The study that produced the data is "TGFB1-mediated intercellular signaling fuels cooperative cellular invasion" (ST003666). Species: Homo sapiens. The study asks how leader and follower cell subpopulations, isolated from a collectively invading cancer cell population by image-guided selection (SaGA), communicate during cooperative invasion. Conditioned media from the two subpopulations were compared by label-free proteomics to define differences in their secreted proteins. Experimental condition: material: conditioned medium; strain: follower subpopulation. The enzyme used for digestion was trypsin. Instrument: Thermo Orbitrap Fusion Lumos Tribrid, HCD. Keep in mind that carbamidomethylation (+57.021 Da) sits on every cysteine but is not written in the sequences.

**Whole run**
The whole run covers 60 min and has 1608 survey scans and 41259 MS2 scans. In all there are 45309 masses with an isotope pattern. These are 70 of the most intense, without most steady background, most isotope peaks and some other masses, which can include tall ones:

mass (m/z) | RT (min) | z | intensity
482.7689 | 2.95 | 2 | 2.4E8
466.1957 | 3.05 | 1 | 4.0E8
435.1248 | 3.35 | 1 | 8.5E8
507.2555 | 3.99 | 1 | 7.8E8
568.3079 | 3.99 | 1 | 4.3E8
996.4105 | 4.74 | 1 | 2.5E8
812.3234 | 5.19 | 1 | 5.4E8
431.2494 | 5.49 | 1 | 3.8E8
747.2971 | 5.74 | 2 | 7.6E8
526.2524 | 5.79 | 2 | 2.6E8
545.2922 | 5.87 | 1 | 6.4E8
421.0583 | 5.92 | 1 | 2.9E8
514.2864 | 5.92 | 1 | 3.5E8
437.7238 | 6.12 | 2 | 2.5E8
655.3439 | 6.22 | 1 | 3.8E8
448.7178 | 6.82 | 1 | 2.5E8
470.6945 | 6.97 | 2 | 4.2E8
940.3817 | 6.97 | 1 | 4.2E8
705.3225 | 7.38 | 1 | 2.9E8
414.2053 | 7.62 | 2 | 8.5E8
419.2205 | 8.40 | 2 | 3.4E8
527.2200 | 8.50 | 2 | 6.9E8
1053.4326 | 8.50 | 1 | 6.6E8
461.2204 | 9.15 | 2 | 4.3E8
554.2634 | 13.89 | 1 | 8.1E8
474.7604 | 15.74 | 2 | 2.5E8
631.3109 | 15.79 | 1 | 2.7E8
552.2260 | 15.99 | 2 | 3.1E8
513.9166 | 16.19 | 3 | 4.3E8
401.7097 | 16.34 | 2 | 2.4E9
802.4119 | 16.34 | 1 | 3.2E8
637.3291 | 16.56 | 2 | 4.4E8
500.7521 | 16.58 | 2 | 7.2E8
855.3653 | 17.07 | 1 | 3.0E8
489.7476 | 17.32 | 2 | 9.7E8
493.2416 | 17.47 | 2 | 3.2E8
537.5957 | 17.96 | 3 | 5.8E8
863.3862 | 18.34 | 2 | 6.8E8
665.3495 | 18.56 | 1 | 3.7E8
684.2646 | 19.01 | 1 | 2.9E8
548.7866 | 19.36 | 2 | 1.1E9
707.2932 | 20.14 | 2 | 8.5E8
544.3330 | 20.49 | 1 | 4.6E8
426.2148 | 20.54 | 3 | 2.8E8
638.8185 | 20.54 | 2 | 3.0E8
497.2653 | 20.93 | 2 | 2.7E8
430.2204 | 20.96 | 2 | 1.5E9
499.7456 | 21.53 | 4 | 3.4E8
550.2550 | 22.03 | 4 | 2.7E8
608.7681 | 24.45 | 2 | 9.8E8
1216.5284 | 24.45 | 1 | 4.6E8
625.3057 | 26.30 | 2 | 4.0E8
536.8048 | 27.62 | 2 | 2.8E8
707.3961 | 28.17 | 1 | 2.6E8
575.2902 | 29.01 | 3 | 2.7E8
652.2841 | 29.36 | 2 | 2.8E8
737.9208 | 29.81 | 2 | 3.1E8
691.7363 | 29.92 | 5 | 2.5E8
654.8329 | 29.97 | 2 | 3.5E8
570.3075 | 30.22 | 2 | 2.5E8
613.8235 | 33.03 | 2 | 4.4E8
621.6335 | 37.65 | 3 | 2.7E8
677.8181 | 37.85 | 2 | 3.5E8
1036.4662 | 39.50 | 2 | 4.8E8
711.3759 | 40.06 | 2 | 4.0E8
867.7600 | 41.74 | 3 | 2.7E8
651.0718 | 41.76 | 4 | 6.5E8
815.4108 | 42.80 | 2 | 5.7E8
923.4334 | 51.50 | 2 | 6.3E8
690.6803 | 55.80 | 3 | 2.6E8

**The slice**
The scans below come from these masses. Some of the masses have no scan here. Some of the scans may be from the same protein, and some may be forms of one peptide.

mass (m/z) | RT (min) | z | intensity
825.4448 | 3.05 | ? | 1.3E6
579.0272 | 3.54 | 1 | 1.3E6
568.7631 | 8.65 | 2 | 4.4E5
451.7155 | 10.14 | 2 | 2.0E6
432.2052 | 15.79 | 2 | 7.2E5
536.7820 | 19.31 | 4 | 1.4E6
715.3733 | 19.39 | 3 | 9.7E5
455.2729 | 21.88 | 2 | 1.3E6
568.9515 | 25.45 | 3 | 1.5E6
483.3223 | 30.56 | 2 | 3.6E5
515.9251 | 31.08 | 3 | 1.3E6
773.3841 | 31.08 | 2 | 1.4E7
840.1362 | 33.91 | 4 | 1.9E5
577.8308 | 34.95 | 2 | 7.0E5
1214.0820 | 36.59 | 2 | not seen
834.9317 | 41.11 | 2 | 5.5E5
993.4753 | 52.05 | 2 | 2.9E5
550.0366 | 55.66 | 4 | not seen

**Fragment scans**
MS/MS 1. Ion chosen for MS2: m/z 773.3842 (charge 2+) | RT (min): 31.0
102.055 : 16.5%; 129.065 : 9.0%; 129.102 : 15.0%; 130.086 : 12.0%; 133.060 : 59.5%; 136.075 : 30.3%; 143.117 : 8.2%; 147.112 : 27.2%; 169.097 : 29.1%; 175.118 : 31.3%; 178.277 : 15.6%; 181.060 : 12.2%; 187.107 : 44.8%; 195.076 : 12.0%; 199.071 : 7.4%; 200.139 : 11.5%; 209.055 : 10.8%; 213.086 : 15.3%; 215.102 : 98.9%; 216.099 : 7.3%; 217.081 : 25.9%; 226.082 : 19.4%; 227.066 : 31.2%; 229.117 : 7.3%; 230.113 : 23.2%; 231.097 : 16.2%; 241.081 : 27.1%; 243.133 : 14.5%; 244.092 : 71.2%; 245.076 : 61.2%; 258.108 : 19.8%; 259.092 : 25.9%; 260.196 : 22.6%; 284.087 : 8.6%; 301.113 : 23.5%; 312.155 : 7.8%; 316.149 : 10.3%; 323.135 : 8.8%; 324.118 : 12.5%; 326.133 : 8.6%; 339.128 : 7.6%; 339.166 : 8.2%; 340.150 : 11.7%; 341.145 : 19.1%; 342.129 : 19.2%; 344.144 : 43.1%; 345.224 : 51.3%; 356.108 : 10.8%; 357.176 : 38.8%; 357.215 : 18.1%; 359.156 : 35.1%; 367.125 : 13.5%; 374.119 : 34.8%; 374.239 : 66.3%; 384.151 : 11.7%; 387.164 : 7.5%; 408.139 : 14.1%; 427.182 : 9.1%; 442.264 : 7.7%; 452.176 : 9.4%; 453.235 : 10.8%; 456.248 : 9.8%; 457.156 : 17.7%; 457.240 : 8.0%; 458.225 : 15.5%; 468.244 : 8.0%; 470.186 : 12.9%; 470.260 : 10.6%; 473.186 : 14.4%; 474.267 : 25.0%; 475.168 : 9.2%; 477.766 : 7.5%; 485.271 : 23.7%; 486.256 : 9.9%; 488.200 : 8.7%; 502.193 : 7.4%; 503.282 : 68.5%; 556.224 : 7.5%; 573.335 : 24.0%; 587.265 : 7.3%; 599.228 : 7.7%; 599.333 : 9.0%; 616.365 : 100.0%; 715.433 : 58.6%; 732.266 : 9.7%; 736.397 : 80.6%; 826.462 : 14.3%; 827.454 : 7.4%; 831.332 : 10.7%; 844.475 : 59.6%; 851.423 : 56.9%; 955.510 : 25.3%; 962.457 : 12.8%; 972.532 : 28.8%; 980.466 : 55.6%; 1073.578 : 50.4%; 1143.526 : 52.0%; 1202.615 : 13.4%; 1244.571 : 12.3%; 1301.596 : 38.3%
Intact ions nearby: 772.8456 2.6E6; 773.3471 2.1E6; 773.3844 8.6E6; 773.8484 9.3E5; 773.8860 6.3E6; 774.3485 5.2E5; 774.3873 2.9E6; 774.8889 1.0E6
Suggested sequence: VDEETQEVLENLK
Assignment confidence: 0.99
Alternative assignments: -
Peak assignments: y5 at 616.365 | b2 at 215.102 | y4 at 503.282 | y3 at 374.239 | y7 at 844.475 | y6 at 715.433 | y9 at 1073.578 | a2 at 187.107 | b3 at 344.144 | internal-QEV at 357.176 | internal-ETQ at 359.156 | internal-DEE at 374.119 | y8 at 972.532 | y1 at 147.112 | y8-17 at 955.510 | y4-18 at 485.271 | y2 at 260.196 | internal-ETQ-18 at 341.145 | y3-17 at 357.215 | immonium E at 102.055 | internal-TQEV at 458.225 | y1-18 at 129.102 | b4 at 473.186 | y7-18 at 826.462 | y10 at 1202.615 | y1-17 at 130.086 | internal-DEE-18 at 356.108 | b7 at 831.332 | internal-QEVL at 470.260 | a3 at 316.149 | y4-17 at 486.256 | internal-DEET at 475.168 | y5-17 at 599.333 | internal-EETQ at 488.200 | b3-18 at 326.133 | internal-QEV-18 at 339.166 | y8-18^2 at 477.766 | b5-18 at 556.224 | y7-17 at 827.454
Probable second peptide in the scan: DQGTYEDYVEGLR (2+, m/z 772.85): y1 at 175.118 | b2 at 244.092 | b3 at 301.113 | y3 at 345.224 | y4 at 474.267 | y5 at 573.335 | y6 at 736.397 | y7 at 851.423 | y8 at 980.466 | y9 at 1143.526 | y10 at 1244.571 | y11 at 1301.596

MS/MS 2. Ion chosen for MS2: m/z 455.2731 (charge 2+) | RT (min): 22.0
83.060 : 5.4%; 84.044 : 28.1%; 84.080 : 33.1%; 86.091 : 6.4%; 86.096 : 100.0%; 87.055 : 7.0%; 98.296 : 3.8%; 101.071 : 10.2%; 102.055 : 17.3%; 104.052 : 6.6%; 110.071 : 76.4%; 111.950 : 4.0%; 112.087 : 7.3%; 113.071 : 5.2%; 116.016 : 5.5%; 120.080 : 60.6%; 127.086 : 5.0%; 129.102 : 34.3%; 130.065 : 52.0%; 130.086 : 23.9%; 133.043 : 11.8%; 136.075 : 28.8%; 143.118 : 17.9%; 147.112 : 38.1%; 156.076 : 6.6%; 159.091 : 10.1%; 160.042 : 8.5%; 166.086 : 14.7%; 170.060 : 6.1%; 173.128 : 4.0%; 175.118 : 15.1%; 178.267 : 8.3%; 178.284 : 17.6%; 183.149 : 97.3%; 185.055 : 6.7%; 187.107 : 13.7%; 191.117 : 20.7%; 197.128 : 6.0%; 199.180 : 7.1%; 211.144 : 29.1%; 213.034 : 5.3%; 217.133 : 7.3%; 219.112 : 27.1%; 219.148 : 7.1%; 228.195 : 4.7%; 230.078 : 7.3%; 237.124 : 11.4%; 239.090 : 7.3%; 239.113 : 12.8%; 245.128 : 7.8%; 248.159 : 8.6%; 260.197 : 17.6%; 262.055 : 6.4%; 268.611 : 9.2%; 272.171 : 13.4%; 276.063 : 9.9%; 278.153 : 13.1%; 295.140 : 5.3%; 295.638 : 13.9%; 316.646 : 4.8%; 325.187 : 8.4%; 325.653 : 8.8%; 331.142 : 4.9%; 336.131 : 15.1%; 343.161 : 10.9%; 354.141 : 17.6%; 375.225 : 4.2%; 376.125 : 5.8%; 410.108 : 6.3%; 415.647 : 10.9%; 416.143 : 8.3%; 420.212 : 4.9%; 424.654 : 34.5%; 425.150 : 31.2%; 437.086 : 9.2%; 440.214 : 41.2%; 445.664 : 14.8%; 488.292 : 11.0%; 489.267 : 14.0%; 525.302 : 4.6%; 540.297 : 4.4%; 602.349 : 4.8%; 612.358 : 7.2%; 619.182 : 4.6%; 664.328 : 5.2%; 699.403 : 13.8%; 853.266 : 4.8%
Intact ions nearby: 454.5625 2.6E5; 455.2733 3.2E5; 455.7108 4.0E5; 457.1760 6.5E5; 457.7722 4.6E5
Suggested sequence: PLPINDLK
Assignment confidence: 0.90
Alternative assignments: -
Peak assignments: immonium L/I at 86.096 | a2 at 183.149 | internal-PIND at 440.214 | y1 at 147.112 | y1-18 at 129.102 | immonium K-17 at 84.080 | b2 at 211.144 | y1-17 at 130.086 | y2 at 260.197 | y4 at 489.267 | y6 at 699.403 | internal-IND at 343.161 | internal-PIN at 325.187 | immonium N at 87.055 | y5 at 602.349 | y3 at 375.225

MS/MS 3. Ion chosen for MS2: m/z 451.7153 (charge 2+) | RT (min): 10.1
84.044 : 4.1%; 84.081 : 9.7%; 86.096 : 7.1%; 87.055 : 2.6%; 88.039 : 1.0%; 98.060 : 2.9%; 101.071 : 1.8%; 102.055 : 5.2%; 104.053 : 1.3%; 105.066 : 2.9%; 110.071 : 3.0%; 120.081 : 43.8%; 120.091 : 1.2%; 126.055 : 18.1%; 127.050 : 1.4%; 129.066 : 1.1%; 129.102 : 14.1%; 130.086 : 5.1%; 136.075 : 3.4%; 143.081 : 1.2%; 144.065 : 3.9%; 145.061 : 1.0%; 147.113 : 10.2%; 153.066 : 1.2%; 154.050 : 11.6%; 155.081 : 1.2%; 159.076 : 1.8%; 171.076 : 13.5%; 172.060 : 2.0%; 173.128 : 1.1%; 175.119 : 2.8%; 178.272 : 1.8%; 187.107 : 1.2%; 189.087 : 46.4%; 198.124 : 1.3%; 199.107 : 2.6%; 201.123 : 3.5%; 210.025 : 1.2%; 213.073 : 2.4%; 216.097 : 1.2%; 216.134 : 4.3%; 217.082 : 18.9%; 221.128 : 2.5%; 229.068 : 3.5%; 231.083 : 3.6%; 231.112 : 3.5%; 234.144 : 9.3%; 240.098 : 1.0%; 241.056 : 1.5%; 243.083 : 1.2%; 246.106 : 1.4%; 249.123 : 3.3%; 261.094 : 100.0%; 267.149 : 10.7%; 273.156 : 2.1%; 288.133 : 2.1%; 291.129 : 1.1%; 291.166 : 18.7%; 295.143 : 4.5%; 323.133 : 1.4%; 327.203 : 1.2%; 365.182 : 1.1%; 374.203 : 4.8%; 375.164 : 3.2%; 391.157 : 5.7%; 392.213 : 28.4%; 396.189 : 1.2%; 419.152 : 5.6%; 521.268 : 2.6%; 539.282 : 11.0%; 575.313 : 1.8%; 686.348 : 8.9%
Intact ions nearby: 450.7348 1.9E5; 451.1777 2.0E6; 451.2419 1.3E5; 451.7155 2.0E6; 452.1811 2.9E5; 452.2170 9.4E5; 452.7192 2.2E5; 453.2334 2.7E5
Suggested sequence: SEFFTGSK
Assignment confidence: 0.99
Alternative assignments: -
Peak assignments: a2 at 189.087 | immonium F at 120.081 | y4 at 392.213 | b2 at 217.082 | y3 at 291.166 | y1-18 at 129.102 | y5 at 539.282 | internal-FF-28 at 267.149 | y1 at 147.113 | immonium K-17 at 84.081 | y2 at 234.144 | y6 at 686.348 | immonium E at 102.055 | y1-17 at 130.086 | y4-18 at 374.203 | internal-FF at 295.143 | y2-18 at 216.134 | immonium E-18 at 84.044 | internal-FT-18 at 231.112 | internal-FT at 249.123 | y5-18 at 521.268 | internal-FT-28 at 221.128 | y3-18 at 273.156 | internal-TG at 159.076 | internal-GS-18 at 127.050 | internal-TGS at 246.106 | internal-FFT at 396.189 | internal-GS at 145.061

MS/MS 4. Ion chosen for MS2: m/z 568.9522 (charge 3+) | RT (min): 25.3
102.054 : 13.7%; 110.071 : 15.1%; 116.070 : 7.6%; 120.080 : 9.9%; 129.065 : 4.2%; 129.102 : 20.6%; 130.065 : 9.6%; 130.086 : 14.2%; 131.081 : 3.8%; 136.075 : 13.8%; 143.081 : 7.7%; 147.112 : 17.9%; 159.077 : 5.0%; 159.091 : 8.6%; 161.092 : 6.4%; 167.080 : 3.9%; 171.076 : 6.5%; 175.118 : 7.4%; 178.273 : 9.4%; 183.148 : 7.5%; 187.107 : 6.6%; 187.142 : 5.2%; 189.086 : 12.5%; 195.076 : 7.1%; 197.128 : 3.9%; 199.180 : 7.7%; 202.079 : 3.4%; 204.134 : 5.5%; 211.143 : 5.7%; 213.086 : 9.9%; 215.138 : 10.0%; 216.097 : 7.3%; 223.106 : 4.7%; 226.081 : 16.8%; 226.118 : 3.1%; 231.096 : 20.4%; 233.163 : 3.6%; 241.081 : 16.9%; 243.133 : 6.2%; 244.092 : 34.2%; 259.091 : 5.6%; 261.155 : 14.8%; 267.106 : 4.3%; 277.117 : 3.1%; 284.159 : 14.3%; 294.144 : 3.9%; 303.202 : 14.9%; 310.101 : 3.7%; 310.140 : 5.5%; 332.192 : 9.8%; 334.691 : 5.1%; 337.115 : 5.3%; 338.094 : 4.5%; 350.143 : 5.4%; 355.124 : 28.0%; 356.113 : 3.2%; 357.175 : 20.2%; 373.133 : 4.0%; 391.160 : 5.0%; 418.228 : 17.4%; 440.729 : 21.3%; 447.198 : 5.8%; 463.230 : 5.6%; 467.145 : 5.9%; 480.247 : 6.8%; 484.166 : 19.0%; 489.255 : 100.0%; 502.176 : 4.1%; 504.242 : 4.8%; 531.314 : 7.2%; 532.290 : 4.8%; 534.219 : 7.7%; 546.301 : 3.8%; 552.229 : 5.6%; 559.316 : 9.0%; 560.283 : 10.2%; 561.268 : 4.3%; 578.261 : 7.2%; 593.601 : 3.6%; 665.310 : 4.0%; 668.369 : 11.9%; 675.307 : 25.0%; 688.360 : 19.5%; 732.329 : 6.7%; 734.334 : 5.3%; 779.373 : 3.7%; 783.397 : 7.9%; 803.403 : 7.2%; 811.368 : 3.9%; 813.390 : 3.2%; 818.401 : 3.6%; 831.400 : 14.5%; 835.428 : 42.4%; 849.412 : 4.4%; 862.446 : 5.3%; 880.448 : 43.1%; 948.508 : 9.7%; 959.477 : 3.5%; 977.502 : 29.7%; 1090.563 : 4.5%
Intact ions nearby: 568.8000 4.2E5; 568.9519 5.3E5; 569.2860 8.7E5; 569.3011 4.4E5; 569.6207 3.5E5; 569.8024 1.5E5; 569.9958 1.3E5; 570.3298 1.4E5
Suggested sequence: EENEILPPDHLN(deam)GVK
Assignment confidence: 0.99
Alternative assignments: -
Peak assignments: y9^2 at 489.255 | y8 at 880.448 | internal-EN at 244.092 | y9 at 977.502 | b3-18 at 355.124 | internal-PPDHLN(deam) at 675.307 | y8^2 at 440.729 | y1-18 at 129.102 | a2 at 231.096 | internal-NEI at 357.175 | b4-18 at 484.166 | y1 at 147.112 | y4 at 418.228 | b2-18 at 241.081 | internal-EN-18 at 226.081 | immonium H at 110.071 | y3 at 303.202 | y1-17 at 130.086 | a1 at 102.054 | y6 at 668.369 | internal-PPDHL at 560.283 | internal-EI-28 at 215.138 | internal-PD at 213.086 | y7 at 783.397 | internal-LP-28 at 183.148 | internal-EN-28 at 216.097 | y5 at 531.314 | y9-18^2 at 480.247 | internal-EI at 243.133 | internal-PPDH at 447.198 | internal-LP at 211.143 | internal-PDHL at 463.230 | b2 at 259.091 | internal-PPD at 310.140 | internal-PDH at 350.143 | y8-18 at 862.446 | y6^2 at 334.691 | b4 at 502.176 | b3 at 373.133

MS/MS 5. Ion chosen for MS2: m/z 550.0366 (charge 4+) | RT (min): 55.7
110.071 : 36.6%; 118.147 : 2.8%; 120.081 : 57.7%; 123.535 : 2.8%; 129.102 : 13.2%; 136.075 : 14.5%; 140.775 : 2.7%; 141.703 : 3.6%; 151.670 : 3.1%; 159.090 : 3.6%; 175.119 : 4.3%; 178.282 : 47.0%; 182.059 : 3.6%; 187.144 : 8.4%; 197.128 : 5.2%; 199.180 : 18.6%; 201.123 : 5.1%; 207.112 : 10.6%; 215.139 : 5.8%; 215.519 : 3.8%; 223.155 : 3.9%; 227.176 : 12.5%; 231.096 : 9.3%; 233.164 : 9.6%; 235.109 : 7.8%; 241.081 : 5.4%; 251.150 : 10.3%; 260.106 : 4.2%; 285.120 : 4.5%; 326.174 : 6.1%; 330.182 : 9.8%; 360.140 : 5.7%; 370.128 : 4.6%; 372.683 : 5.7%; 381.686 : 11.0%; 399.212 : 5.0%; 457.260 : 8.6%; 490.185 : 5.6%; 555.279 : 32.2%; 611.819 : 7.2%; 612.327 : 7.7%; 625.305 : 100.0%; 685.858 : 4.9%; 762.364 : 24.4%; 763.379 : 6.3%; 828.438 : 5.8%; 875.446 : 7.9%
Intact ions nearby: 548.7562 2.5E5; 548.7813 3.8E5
Suggested sequence: LLLTEEEFLSFLHPEHSR
Assignment confidence: 0.99
Alternative assignments: -
Peak assignments: y5 at 625.305 | immonium F at 120.081 | immonium H at 110.071 | y9^2 at 555.279 | y6 at 762.364 | a2 at 199.180 | b2 at 227.176 | y6^2 at 381.686 | internal-SF-28 at 207.112 | internal-LH at 251.150 | internal-TE at 231.096 | internal-LT-28 at 187.144 | y7 at 875.446 | internal-SF at 235.109 | y10^2 at 611.819 | b7 at 828.438 | internal-LT at 215.139 | internal-TEE at 360.140 | y6-18^2 at 372.683 | internal-LT-18 at 197.128 | internal-LS at 201.123 | y3 at 399.212 | y1 at 175.119 | internal-LH-28 at 223.155

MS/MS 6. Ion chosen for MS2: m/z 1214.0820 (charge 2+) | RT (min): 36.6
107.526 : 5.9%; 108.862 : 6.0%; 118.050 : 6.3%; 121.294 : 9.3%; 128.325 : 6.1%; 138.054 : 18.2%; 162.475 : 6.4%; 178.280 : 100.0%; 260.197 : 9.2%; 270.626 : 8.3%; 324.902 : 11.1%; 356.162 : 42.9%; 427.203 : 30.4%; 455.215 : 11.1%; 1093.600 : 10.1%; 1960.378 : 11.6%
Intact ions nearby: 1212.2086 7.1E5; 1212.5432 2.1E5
Suggested sequence: (pyro)-QMIAVADENQNHHLEPEEVLK
Assignment confidence: 0.60
Alternative assignments: -
Peak assignments: b3 at 356.162 | b4 at 427.203 | internal-PEEV at 455.215 | y9 at 1093.600 | y2 at 260.197

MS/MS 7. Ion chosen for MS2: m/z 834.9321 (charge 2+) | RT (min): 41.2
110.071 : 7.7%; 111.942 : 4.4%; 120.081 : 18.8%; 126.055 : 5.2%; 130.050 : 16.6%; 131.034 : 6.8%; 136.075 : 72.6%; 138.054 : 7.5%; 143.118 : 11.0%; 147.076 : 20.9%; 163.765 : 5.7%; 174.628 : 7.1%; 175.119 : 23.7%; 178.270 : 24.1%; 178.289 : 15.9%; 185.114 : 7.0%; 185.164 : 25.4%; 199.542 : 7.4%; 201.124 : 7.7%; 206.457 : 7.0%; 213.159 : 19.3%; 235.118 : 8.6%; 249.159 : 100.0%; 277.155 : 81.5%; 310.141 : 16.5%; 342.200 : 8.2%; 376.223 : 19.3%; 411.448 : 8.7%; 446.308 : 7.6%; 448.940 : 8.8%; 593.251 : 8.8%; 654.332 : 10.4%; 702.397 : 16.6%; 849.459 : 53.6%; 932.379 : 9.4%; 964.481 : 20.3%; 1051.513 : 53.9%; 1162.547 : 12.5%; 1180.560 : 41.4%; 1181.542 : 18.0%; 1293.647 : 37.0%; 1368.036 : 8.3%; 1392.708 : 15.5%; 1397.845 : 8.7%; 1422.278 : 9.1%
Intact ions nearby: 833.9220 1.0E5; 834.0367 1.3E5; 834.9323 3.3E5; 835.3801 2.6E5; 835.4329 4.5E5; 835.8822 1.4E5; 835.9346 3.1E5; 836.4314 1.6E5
Suggested sequence: YIVLESDFTNNVVR
Assignment confidence: 0.99
Alternative assignments: -
Peak assignments: a2 at 249.159 | b2 at 277.155 | immonium Y at 136.075 | y9 at 1051.513 | y7 at 849.459 | y10 at 1180.560 | y11 at 1293.647 | internal-IV-28 at 185.164 | y1 at 175.119 | y8 at 964.481 | internal-IV at 213.159 | b3 at 376.223 | immonium F at 120.081 | y6 at 702.397 | y12 at 1392.708 | y10-18 at 1162.547 | internal-VLE at 342.200

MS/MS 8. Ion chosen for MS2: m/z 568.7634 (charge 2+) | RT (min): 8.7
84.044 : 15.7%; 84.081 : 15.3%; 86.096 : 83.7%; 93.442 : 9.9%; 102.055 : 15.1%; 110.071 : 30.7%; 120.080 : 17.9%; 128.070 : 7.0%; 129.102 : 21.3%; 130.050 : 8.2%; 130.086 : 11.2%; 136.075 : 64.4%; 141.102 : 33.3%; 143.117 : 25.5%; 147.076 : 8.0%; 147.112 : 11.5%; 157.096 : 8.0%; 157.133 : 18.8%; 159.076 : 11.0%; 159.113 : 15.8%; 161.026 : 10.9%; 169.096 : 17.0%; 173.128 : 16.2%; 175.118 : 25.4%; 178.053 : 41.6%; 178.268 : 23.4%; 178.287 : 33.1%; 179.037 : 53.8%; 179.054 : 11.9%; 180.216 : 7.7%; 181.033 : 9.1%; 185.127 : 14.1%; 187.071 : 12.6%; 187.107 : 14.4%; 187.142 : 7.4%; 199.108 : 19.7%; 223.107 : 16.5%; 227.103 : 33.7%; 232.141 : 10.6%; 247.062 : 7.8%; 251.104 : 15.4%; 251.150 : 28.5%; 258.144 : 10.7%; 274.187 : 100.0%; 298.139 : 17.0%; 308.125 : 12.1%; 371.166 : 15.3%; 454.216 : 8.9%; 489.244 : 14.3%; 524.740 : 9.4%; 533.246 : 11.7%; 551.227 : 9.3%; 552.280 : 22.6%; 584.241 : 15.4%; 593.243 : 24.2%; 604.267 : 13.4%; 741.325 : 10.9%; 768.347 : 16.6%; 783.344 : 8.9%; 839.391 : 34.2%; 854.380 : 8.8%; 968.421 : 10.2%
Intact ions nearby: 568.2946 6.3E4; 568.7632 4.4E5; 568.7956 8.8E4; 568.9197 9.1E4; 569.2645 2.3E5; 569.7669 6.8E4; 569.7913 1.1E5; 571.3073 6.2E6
Suggested sequence: APEATDYDVR
Assignment confidence: 0.99
Alternative assignments: -
Peak assignments: y2 at 274.187 | immonium Y at 136.075 | y7 at 839.391 | a2 at 141.102 | y1 at 175.118 | y4 at 552.280 | b3 at 298.139 | b2 at 169.096 | y6 at 768.347 | immonium E-18 at 84.044 | immonium E at 102.055 | y9^2 at 533.246 | y8 at 968.421 | y9-17^2 at 524.740

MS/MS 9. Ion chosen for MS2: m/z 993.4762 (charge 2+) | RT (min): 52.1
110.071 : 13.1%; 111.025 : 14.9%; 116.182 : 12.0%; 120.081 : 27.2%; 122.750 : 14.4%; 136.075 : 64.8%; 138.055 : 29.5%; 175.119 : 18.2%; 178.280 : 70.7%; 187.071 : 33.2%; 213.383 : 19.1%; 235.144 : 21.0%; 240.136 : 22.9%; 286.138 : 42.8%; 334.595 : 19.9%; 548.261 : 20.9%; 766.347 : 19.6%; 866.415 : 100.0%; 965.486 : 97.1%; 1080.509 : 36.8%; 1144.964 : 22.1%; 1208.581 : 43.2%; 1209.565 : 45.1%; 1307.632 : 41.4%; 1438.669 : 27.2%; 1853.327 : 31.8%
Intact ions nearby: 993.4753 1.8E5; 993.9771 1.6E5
Suggested sequence: EGVYVMVGADVPFSSCLR
Assignment confidence: 0.99
Alternative assignments: -
Peak assignments: y7 at 866.415 | y8 at 965.486 | immonium Y at 136.075 | y11 at 1208.581 | b3 at 286.138 | y12 at 1307.632 | y9 at 1080.509 | b2 at 187.071 | immonium F at 120.081 | y13 at 1438.669 | b5 at 548.261 | y1 at 175.119

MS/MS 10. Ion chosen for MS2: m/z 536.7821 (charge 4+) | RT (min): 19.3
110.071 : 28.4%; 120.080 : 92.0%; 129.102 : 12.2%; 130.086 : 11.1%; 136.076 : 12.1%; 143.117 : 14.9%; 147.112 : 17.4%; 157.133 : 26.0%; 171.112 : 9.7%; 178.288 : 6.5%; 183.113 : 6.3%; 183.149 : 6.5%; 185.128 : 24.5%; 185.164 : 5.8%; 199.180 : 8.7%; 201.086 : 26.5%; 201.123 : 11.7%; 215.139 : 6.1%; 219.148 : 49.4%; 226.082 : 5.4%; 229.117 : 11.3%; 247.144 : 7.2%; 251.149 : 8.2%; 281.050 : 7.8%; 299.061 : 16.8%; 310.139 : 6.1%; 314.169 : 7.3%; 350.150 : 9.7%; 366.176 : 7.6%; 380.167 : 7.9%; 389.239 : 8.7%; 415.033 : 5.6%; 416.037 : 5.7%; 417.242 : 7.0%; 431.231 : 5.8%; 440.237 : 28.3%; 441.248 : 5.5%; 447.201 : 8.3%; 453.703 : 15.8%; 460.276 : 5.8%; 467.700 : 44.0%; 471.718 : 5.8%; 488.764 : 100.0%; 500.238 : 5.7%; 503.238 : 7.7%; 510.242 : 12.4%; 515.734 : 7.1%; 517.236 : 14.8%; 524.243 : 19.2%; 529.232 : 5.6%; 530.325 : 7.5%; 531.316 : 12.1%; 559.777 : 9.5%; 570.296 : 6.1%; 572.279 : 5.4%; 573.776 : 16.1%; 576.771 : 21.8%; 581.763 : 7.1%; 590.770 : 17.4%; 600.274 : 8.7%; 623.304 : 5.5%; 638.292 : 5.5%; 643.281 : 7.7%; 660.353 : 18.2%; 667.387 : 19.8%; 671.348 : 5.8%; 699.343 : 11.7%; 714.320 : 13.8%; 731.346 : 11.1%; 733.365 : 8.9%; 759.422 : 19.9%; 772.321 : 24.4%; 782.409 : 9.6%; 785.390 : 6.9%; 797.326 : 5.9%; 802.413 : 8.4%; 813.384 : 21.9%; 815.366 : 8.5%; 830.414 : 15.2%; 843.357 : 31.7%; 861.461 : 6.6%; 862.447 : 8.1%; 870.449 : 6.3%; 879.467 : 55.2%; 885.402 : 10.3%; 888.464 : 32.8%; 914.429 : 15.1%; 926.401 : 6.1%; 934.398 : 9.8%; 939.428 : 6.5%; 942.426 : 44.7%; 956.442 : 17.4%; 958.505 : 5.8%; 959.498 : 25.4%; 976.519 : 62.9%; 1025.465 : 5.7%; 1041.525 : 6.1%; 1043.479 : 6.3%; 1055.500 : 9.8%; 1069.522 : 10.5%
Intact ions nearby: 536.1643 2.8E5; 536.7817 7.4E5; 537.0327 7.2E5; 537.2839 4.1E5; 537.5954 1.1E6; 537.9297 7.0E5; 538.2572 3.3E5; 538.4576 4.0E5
Suggested sequence: VANREENEILPPDHLNGVK
Assignment confidence: 0.99
Alternative assignments: -
Peak assignments: y9^2 at 488.764 | y9 at 976.519 | y8 at 879.467 | b8 at 942.426 | immonium H at 110.071 | y8^2 at 440.237 | y9-17 at 959.498 | b7 at 813.384 | y6 at 667.387 | y1 at 147.112 | a8 at 914.429 | a2 at 143.117 | y1-18 at 129.102 | b6 at 699.343 | y1-17 at 130.086 | b9 at 1055.500 | b2 at 171.112 | y7 at 782.409 | internal-PPDH at 447.201 | y8-17 at 862.447 | internal-DHL at 366.176 | y5 at 530.325 | y4 at 417.242 | a7 at 785.390 | y8-18 at 861.461 | internal-PPD at 310.139 | b5 at 570.296 | a6 at 671.348 | y8-18^2 at 431.231 | y9-18 at 958.505 | b8^2 at 471.718 | internal-NREE at 529.232 | b4 at 441.248

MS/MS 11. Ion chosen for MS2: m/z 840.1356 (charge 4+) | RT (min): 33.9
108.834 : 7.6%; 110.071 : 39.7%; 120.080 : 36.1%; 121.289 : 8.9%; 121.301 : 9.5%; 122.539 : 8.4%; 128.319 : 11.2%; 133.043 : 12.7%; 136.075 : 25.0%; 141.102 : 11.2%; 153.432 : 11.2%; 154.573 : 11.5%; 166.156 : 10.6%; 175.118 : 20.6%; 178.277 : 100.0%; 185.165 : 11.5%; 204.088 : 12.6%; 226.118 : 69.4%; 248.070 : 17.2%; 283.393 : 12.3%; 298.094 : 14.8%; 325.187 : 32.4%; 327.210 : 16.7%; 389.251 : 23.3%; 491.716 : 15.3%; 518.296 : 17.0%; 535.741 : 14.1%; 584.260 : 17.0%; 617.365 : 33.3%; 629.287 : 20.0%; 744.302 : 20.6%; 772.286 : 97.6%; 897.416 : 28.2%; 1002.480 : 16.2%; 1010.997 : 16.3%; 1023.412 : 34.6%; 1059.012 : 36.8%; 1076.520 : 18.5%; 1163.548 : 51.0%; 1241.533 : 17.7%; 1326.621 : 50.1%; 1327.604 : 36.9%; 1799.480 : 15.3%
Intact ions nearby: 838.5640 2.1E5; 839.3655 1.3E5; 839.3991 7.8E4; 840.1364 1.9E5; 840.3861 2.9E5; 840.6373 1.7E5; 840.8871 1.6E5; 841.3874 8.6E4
Suggested sequence: SCVQHCPPGFAPQVLDTHYSTENDVETIR
Assignment confidence: 0.90
Alternative assignments: -
Peak assignments: b6 at 772.286 | internal-PQ at 226.118 | y10 at 1163.548 | y11 at 1326.621 | immonium H at 110.071 | y18^2 at 1059.012 | immonium F at 120.080 | b9 at 1023.412 | y5 at 617.365 | internal-PQV at 325.187 | b16^2 at 897.416 | immonium Y at 136.075 | y3 at 389.251 | y1 at 175.118 | y9 at 1076.520 | b11 at 1241.533 | b2 at 248.070 | y4 at 518.296 | immonium C(cam) at 133.043

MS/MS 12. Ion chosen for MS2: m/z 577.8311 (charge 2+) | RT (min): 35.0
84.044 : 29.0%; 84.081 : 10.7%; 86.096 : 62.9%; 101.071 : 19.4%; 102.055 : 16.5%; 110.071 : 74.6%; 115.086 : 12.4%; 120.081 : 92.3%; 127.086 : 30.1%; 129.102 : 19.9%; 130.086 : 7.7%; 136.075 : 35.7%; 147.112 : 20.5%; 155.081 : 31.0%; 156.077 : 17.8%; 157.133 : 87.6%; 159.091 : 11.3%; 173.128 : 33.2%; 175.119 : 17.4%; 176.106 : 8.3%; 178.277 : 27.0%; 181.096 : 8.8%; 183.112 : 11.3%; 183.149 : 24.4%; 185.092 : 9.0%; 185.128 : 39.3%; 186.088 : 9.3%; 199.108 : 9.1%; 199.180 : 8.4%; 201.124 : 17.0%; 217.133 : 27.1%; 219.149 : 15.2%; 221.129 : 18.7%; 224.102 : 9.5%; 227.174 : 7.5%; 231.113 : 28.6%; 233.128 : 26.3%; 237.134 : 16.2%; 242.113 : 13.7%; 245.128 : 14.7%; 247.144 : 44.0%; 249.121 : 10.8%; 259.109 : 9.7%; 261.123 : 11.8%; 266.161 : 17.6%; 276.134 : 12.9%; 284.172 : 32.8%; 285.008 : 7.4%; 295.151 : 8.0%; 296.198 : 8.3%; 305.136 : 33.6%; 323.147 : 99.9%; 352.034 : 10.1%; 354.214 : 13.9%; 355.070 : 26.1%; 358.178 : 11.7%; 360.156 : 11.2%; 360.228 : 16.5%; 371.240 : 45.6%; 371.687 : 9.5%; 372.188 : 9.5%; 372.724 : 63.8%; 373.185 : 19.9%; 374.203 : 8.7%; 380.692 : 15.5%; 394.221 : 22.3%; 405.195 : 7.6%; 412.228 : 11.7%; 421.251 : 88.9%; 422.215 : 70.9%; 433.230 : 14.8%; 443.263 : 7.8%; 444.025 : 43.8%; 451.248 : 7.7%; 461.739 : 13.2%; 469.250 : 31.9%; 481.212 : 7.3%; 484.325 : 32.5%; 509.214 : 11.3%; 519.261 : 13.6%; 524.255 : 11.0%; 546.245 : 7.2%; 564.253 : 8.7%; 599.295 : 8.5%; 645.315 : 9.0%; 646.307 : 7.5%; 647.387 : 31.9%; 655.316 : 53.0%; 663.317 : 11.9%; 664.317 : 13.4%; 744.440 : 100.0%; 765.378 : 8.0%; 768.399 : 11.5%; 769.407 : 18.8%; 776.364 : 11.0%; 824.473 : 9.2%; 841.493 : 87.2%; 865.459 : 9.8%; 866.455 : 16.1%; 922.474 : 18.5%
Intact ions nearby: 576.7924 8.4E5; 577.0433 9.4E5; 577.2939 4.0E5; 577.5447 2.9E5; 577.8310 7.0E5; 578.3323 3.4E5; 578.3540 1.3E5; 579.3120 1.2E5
Suggested sequence: ALEPPYLPVR
Assignment confidence: 0.99
Alternative assignments: -
Peak assignments: y6 at 744.440 | y7^2 at 421.251 | a2 at 157.133 | y7 at 841.493 | y6^2 at 372.724 | immonium L/I at 86.096 | y3 at 371.240 | b2 at 185.128 | immonium Y at 136.075 | y4 at 484.325 | y5 at 647.387 | immonium E-18 at 84.044 | y1 at 175.119 | immonium E at 102.055 | y3-17 at 354.214 | internal-PPY at 358.178 | y7-17 at 824.473
Probable second peptide in the scan: GQHVPGSPFQFTVGPLGEGGAHK (4+, m/z 576.79): y1 at 147.112 | b2 at 186.088 | y2 at 284.172 | b3 at 323.147 | y4 at 412.228 | b4 at 422.215 | y5 at 469.250 | y7 at 655.316 | b7 at 663.317 | y8 at 768.399 | y9 at 865.459 | y10 at 922.474

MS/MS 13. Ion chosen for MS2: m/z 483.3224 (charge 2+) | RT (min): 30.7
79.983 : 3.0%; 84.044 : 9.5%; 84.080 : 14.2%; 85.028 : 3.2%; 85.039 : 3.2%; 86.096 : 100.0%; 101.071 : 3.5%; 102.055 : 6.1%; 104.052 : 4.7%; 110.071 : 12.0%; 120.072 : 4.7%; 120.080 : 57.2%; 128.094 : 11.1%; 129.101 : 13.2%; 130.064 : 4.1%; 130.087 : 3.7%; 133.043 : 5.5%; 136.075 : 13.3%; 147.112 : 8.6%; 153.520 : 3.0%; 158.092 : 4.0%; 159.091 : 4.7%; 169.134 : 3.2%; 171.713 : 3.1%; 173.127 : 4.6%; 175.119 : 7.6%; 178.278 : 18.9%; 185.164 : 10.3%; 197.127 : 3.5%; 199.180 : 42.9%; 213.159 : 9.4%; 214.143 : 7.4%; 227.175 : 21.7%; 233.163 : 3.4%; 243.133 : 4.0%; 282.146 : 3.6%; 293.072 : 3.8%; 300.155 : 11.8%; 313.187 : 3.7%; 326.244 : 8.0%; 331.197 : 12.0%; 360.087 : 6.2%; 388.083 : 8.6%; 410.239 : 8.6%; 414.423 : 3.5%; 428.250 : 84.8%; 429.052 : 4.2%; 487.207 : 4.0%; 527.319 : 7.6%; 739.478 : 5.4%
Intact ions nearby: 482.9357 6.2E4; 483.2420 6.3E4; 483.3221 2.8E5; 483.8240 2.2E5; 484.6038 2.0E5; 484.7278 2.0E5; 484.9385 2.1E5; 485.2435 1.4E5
Suggested sequence: LIVLVPPSK
Assignment confidence: 0.98
Alternative assignments: -
Peak assignments: immonium L/I at 86.096 | y4 at 428.250 | a2 at 199.180 | b2 at 227.175 | immonium K-17 at 84.080 | y1-18 at 129.101 | y3 at 331.197 | internal-IV-28 at 185.164 | internal-IV at 213.159 | y4-18 at 410.239 | y1 at 147.112 | b3 at 326.244 | y5 at 527.319 | y7 at 739.478 | y3-18 at 313.187 | y1-17 at 130.087 | internal-PPS at 282.146 | internal-VP at 197.127 | internal-VP-28 at 169.134

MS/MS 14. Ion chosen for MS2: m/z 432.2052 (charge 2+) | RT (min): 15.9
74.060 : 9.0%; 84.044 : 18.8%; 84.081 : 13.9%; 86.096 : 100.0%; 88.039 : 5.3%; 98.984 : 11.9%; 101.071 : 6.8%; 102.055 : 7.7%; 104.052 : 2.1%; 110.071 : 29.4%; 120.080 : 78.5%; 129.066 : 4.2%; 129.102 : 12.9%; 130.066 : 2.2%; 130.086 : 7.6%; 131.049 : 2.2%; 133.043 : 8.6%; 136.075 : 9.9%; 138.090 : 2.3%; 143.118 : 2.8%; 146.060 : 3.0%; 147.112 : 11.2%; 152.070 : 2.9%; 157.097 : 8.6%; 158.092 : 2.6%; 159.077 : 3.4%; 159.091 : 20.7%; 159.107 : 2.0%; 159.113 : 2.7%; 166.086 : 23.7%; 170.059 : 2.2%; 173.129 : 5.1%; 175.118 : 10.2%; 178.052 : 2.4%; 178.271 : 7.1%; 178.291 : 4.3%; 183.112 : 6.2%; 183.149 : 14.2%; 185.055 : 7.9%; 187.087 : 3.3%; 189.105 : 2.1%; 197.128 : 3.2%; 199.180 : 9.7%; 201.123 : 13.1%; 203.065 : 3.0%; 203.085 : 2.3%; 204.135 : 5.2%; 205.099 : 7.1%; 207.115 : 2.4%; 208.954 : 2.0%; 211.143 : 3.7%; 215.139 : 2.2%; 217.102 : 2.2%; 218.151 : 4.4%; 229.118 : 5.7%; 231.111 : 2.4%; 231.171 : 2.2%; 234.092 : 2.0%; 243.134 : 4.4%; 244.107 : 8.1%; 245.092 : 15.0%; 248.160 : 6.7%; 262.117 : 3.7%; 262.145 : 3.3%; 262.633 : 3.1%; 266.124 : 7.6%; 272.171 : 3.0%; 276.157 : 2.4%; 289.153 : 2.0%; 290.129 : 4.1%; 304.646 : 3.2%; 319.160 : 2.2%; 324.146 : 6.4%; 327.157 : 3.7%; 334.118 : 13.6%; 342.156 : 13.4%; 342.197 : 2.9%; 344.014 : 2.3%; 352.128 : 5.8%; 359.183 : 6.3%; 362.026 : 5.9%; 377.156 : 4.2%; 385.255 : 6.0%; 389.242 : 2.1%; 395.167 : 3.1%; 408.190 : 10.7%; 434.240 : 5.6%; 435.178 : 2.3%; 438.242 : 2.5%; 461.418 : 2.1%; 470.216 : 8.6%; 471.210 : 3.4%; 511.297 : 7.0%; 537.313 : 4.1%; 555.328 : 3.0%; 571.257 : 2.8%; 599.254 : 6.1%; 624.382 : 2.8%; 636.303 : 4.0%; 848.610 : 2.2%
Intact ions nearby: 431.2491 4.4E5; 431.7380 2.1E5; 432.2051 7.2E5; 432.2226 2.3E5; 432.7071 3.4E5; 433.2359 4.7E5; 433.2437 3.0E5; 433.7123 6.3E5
Suggested sequence: GFHQEVF
Assignment confidence: 0.25
Alternative assignments: -
Peak assignments: immonium F at 120.080 | immonium H at 110.071 | y1 at 166.086 | immonium E-18 at 84.044 | b3 at 342.156 | b4 at 470.216 | immonium E at 102.055 | b2 at 205.099 | immonium Q at 101.071 | b3-18 at 324.146 | b5 at 599.254 | internal-HQE-18 at 377.156 | b2-18 at 187.087 | internal-HQE at 395.167

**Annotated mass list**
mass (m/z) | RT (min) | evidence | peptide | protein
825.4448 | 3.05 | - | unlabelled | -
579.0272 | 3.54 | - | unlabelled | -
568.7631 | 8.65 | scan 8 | APEATDYDVR | LOXL1
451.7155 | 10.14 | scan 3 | SEFFTGSK | SDF4
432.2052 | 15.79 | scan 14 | GFHQEVF (only a guess) | SDF4, if the peptide is right
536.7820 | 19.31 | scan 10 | VANREENEILPPDHLNGVK | SDF4
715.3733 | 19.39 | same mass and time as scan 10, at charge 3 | VANREENEILPPDHLNGVK | SDF4
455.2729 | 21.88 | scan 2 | PLPINDLK | SGCE
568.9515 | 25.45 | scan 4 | EENEILPPDHLN(deam)GVK | SDF4
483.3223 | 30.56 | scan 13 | LIVLVPPSK | F11R (or a close relative)
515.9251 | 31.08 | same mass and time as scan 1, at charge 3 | VDEETQEVLENLK | SDF4
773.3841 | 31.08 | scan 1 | VDEETQEVLENLK | SDF4
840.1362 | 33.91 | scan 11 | SCVQHCPPGFAPQVLDTHYSTENDVETIR | FURIN
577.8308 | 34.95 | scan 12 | ALEPPYLPVR | LOXL1
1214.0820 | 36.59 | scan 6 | (pyro)-QMIAVADENQNHHLEPEEVLK (uncertain) | SDF4, if the peptide is right
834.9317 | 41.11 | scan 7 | YIVLESDFTNNVVR | LOXL1
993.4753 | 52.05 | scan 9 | EGVYVMVGADVPFSSCLR | SGCE
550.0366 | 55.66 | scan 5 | LLLTEEEFLSFLHPEHSR | SDF4

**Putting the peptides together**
- Scans 1, 3, 4, 5 and 10: 5 peptides of 45 kDa calcium-binding protein (SDF4, Q9BRK5). These scans cover residues 48-66, 189-201, 214-231 and 343-350 of its 362 residues. Scans 6 and 14 may belong here too.
- Scans 2 and 9: 2 peptides of Epsilon-sarcoglycan (SGCE, O43556). These scans cover residues 212-237 of its 437 residues.
- Scans 7, 8 and 12: 3 peptides of Lysyl oxidase homolog 1 (LOXL1, Q08397). These scans cover residues 326-335, 408-417 and 541-554 of its 574 residues.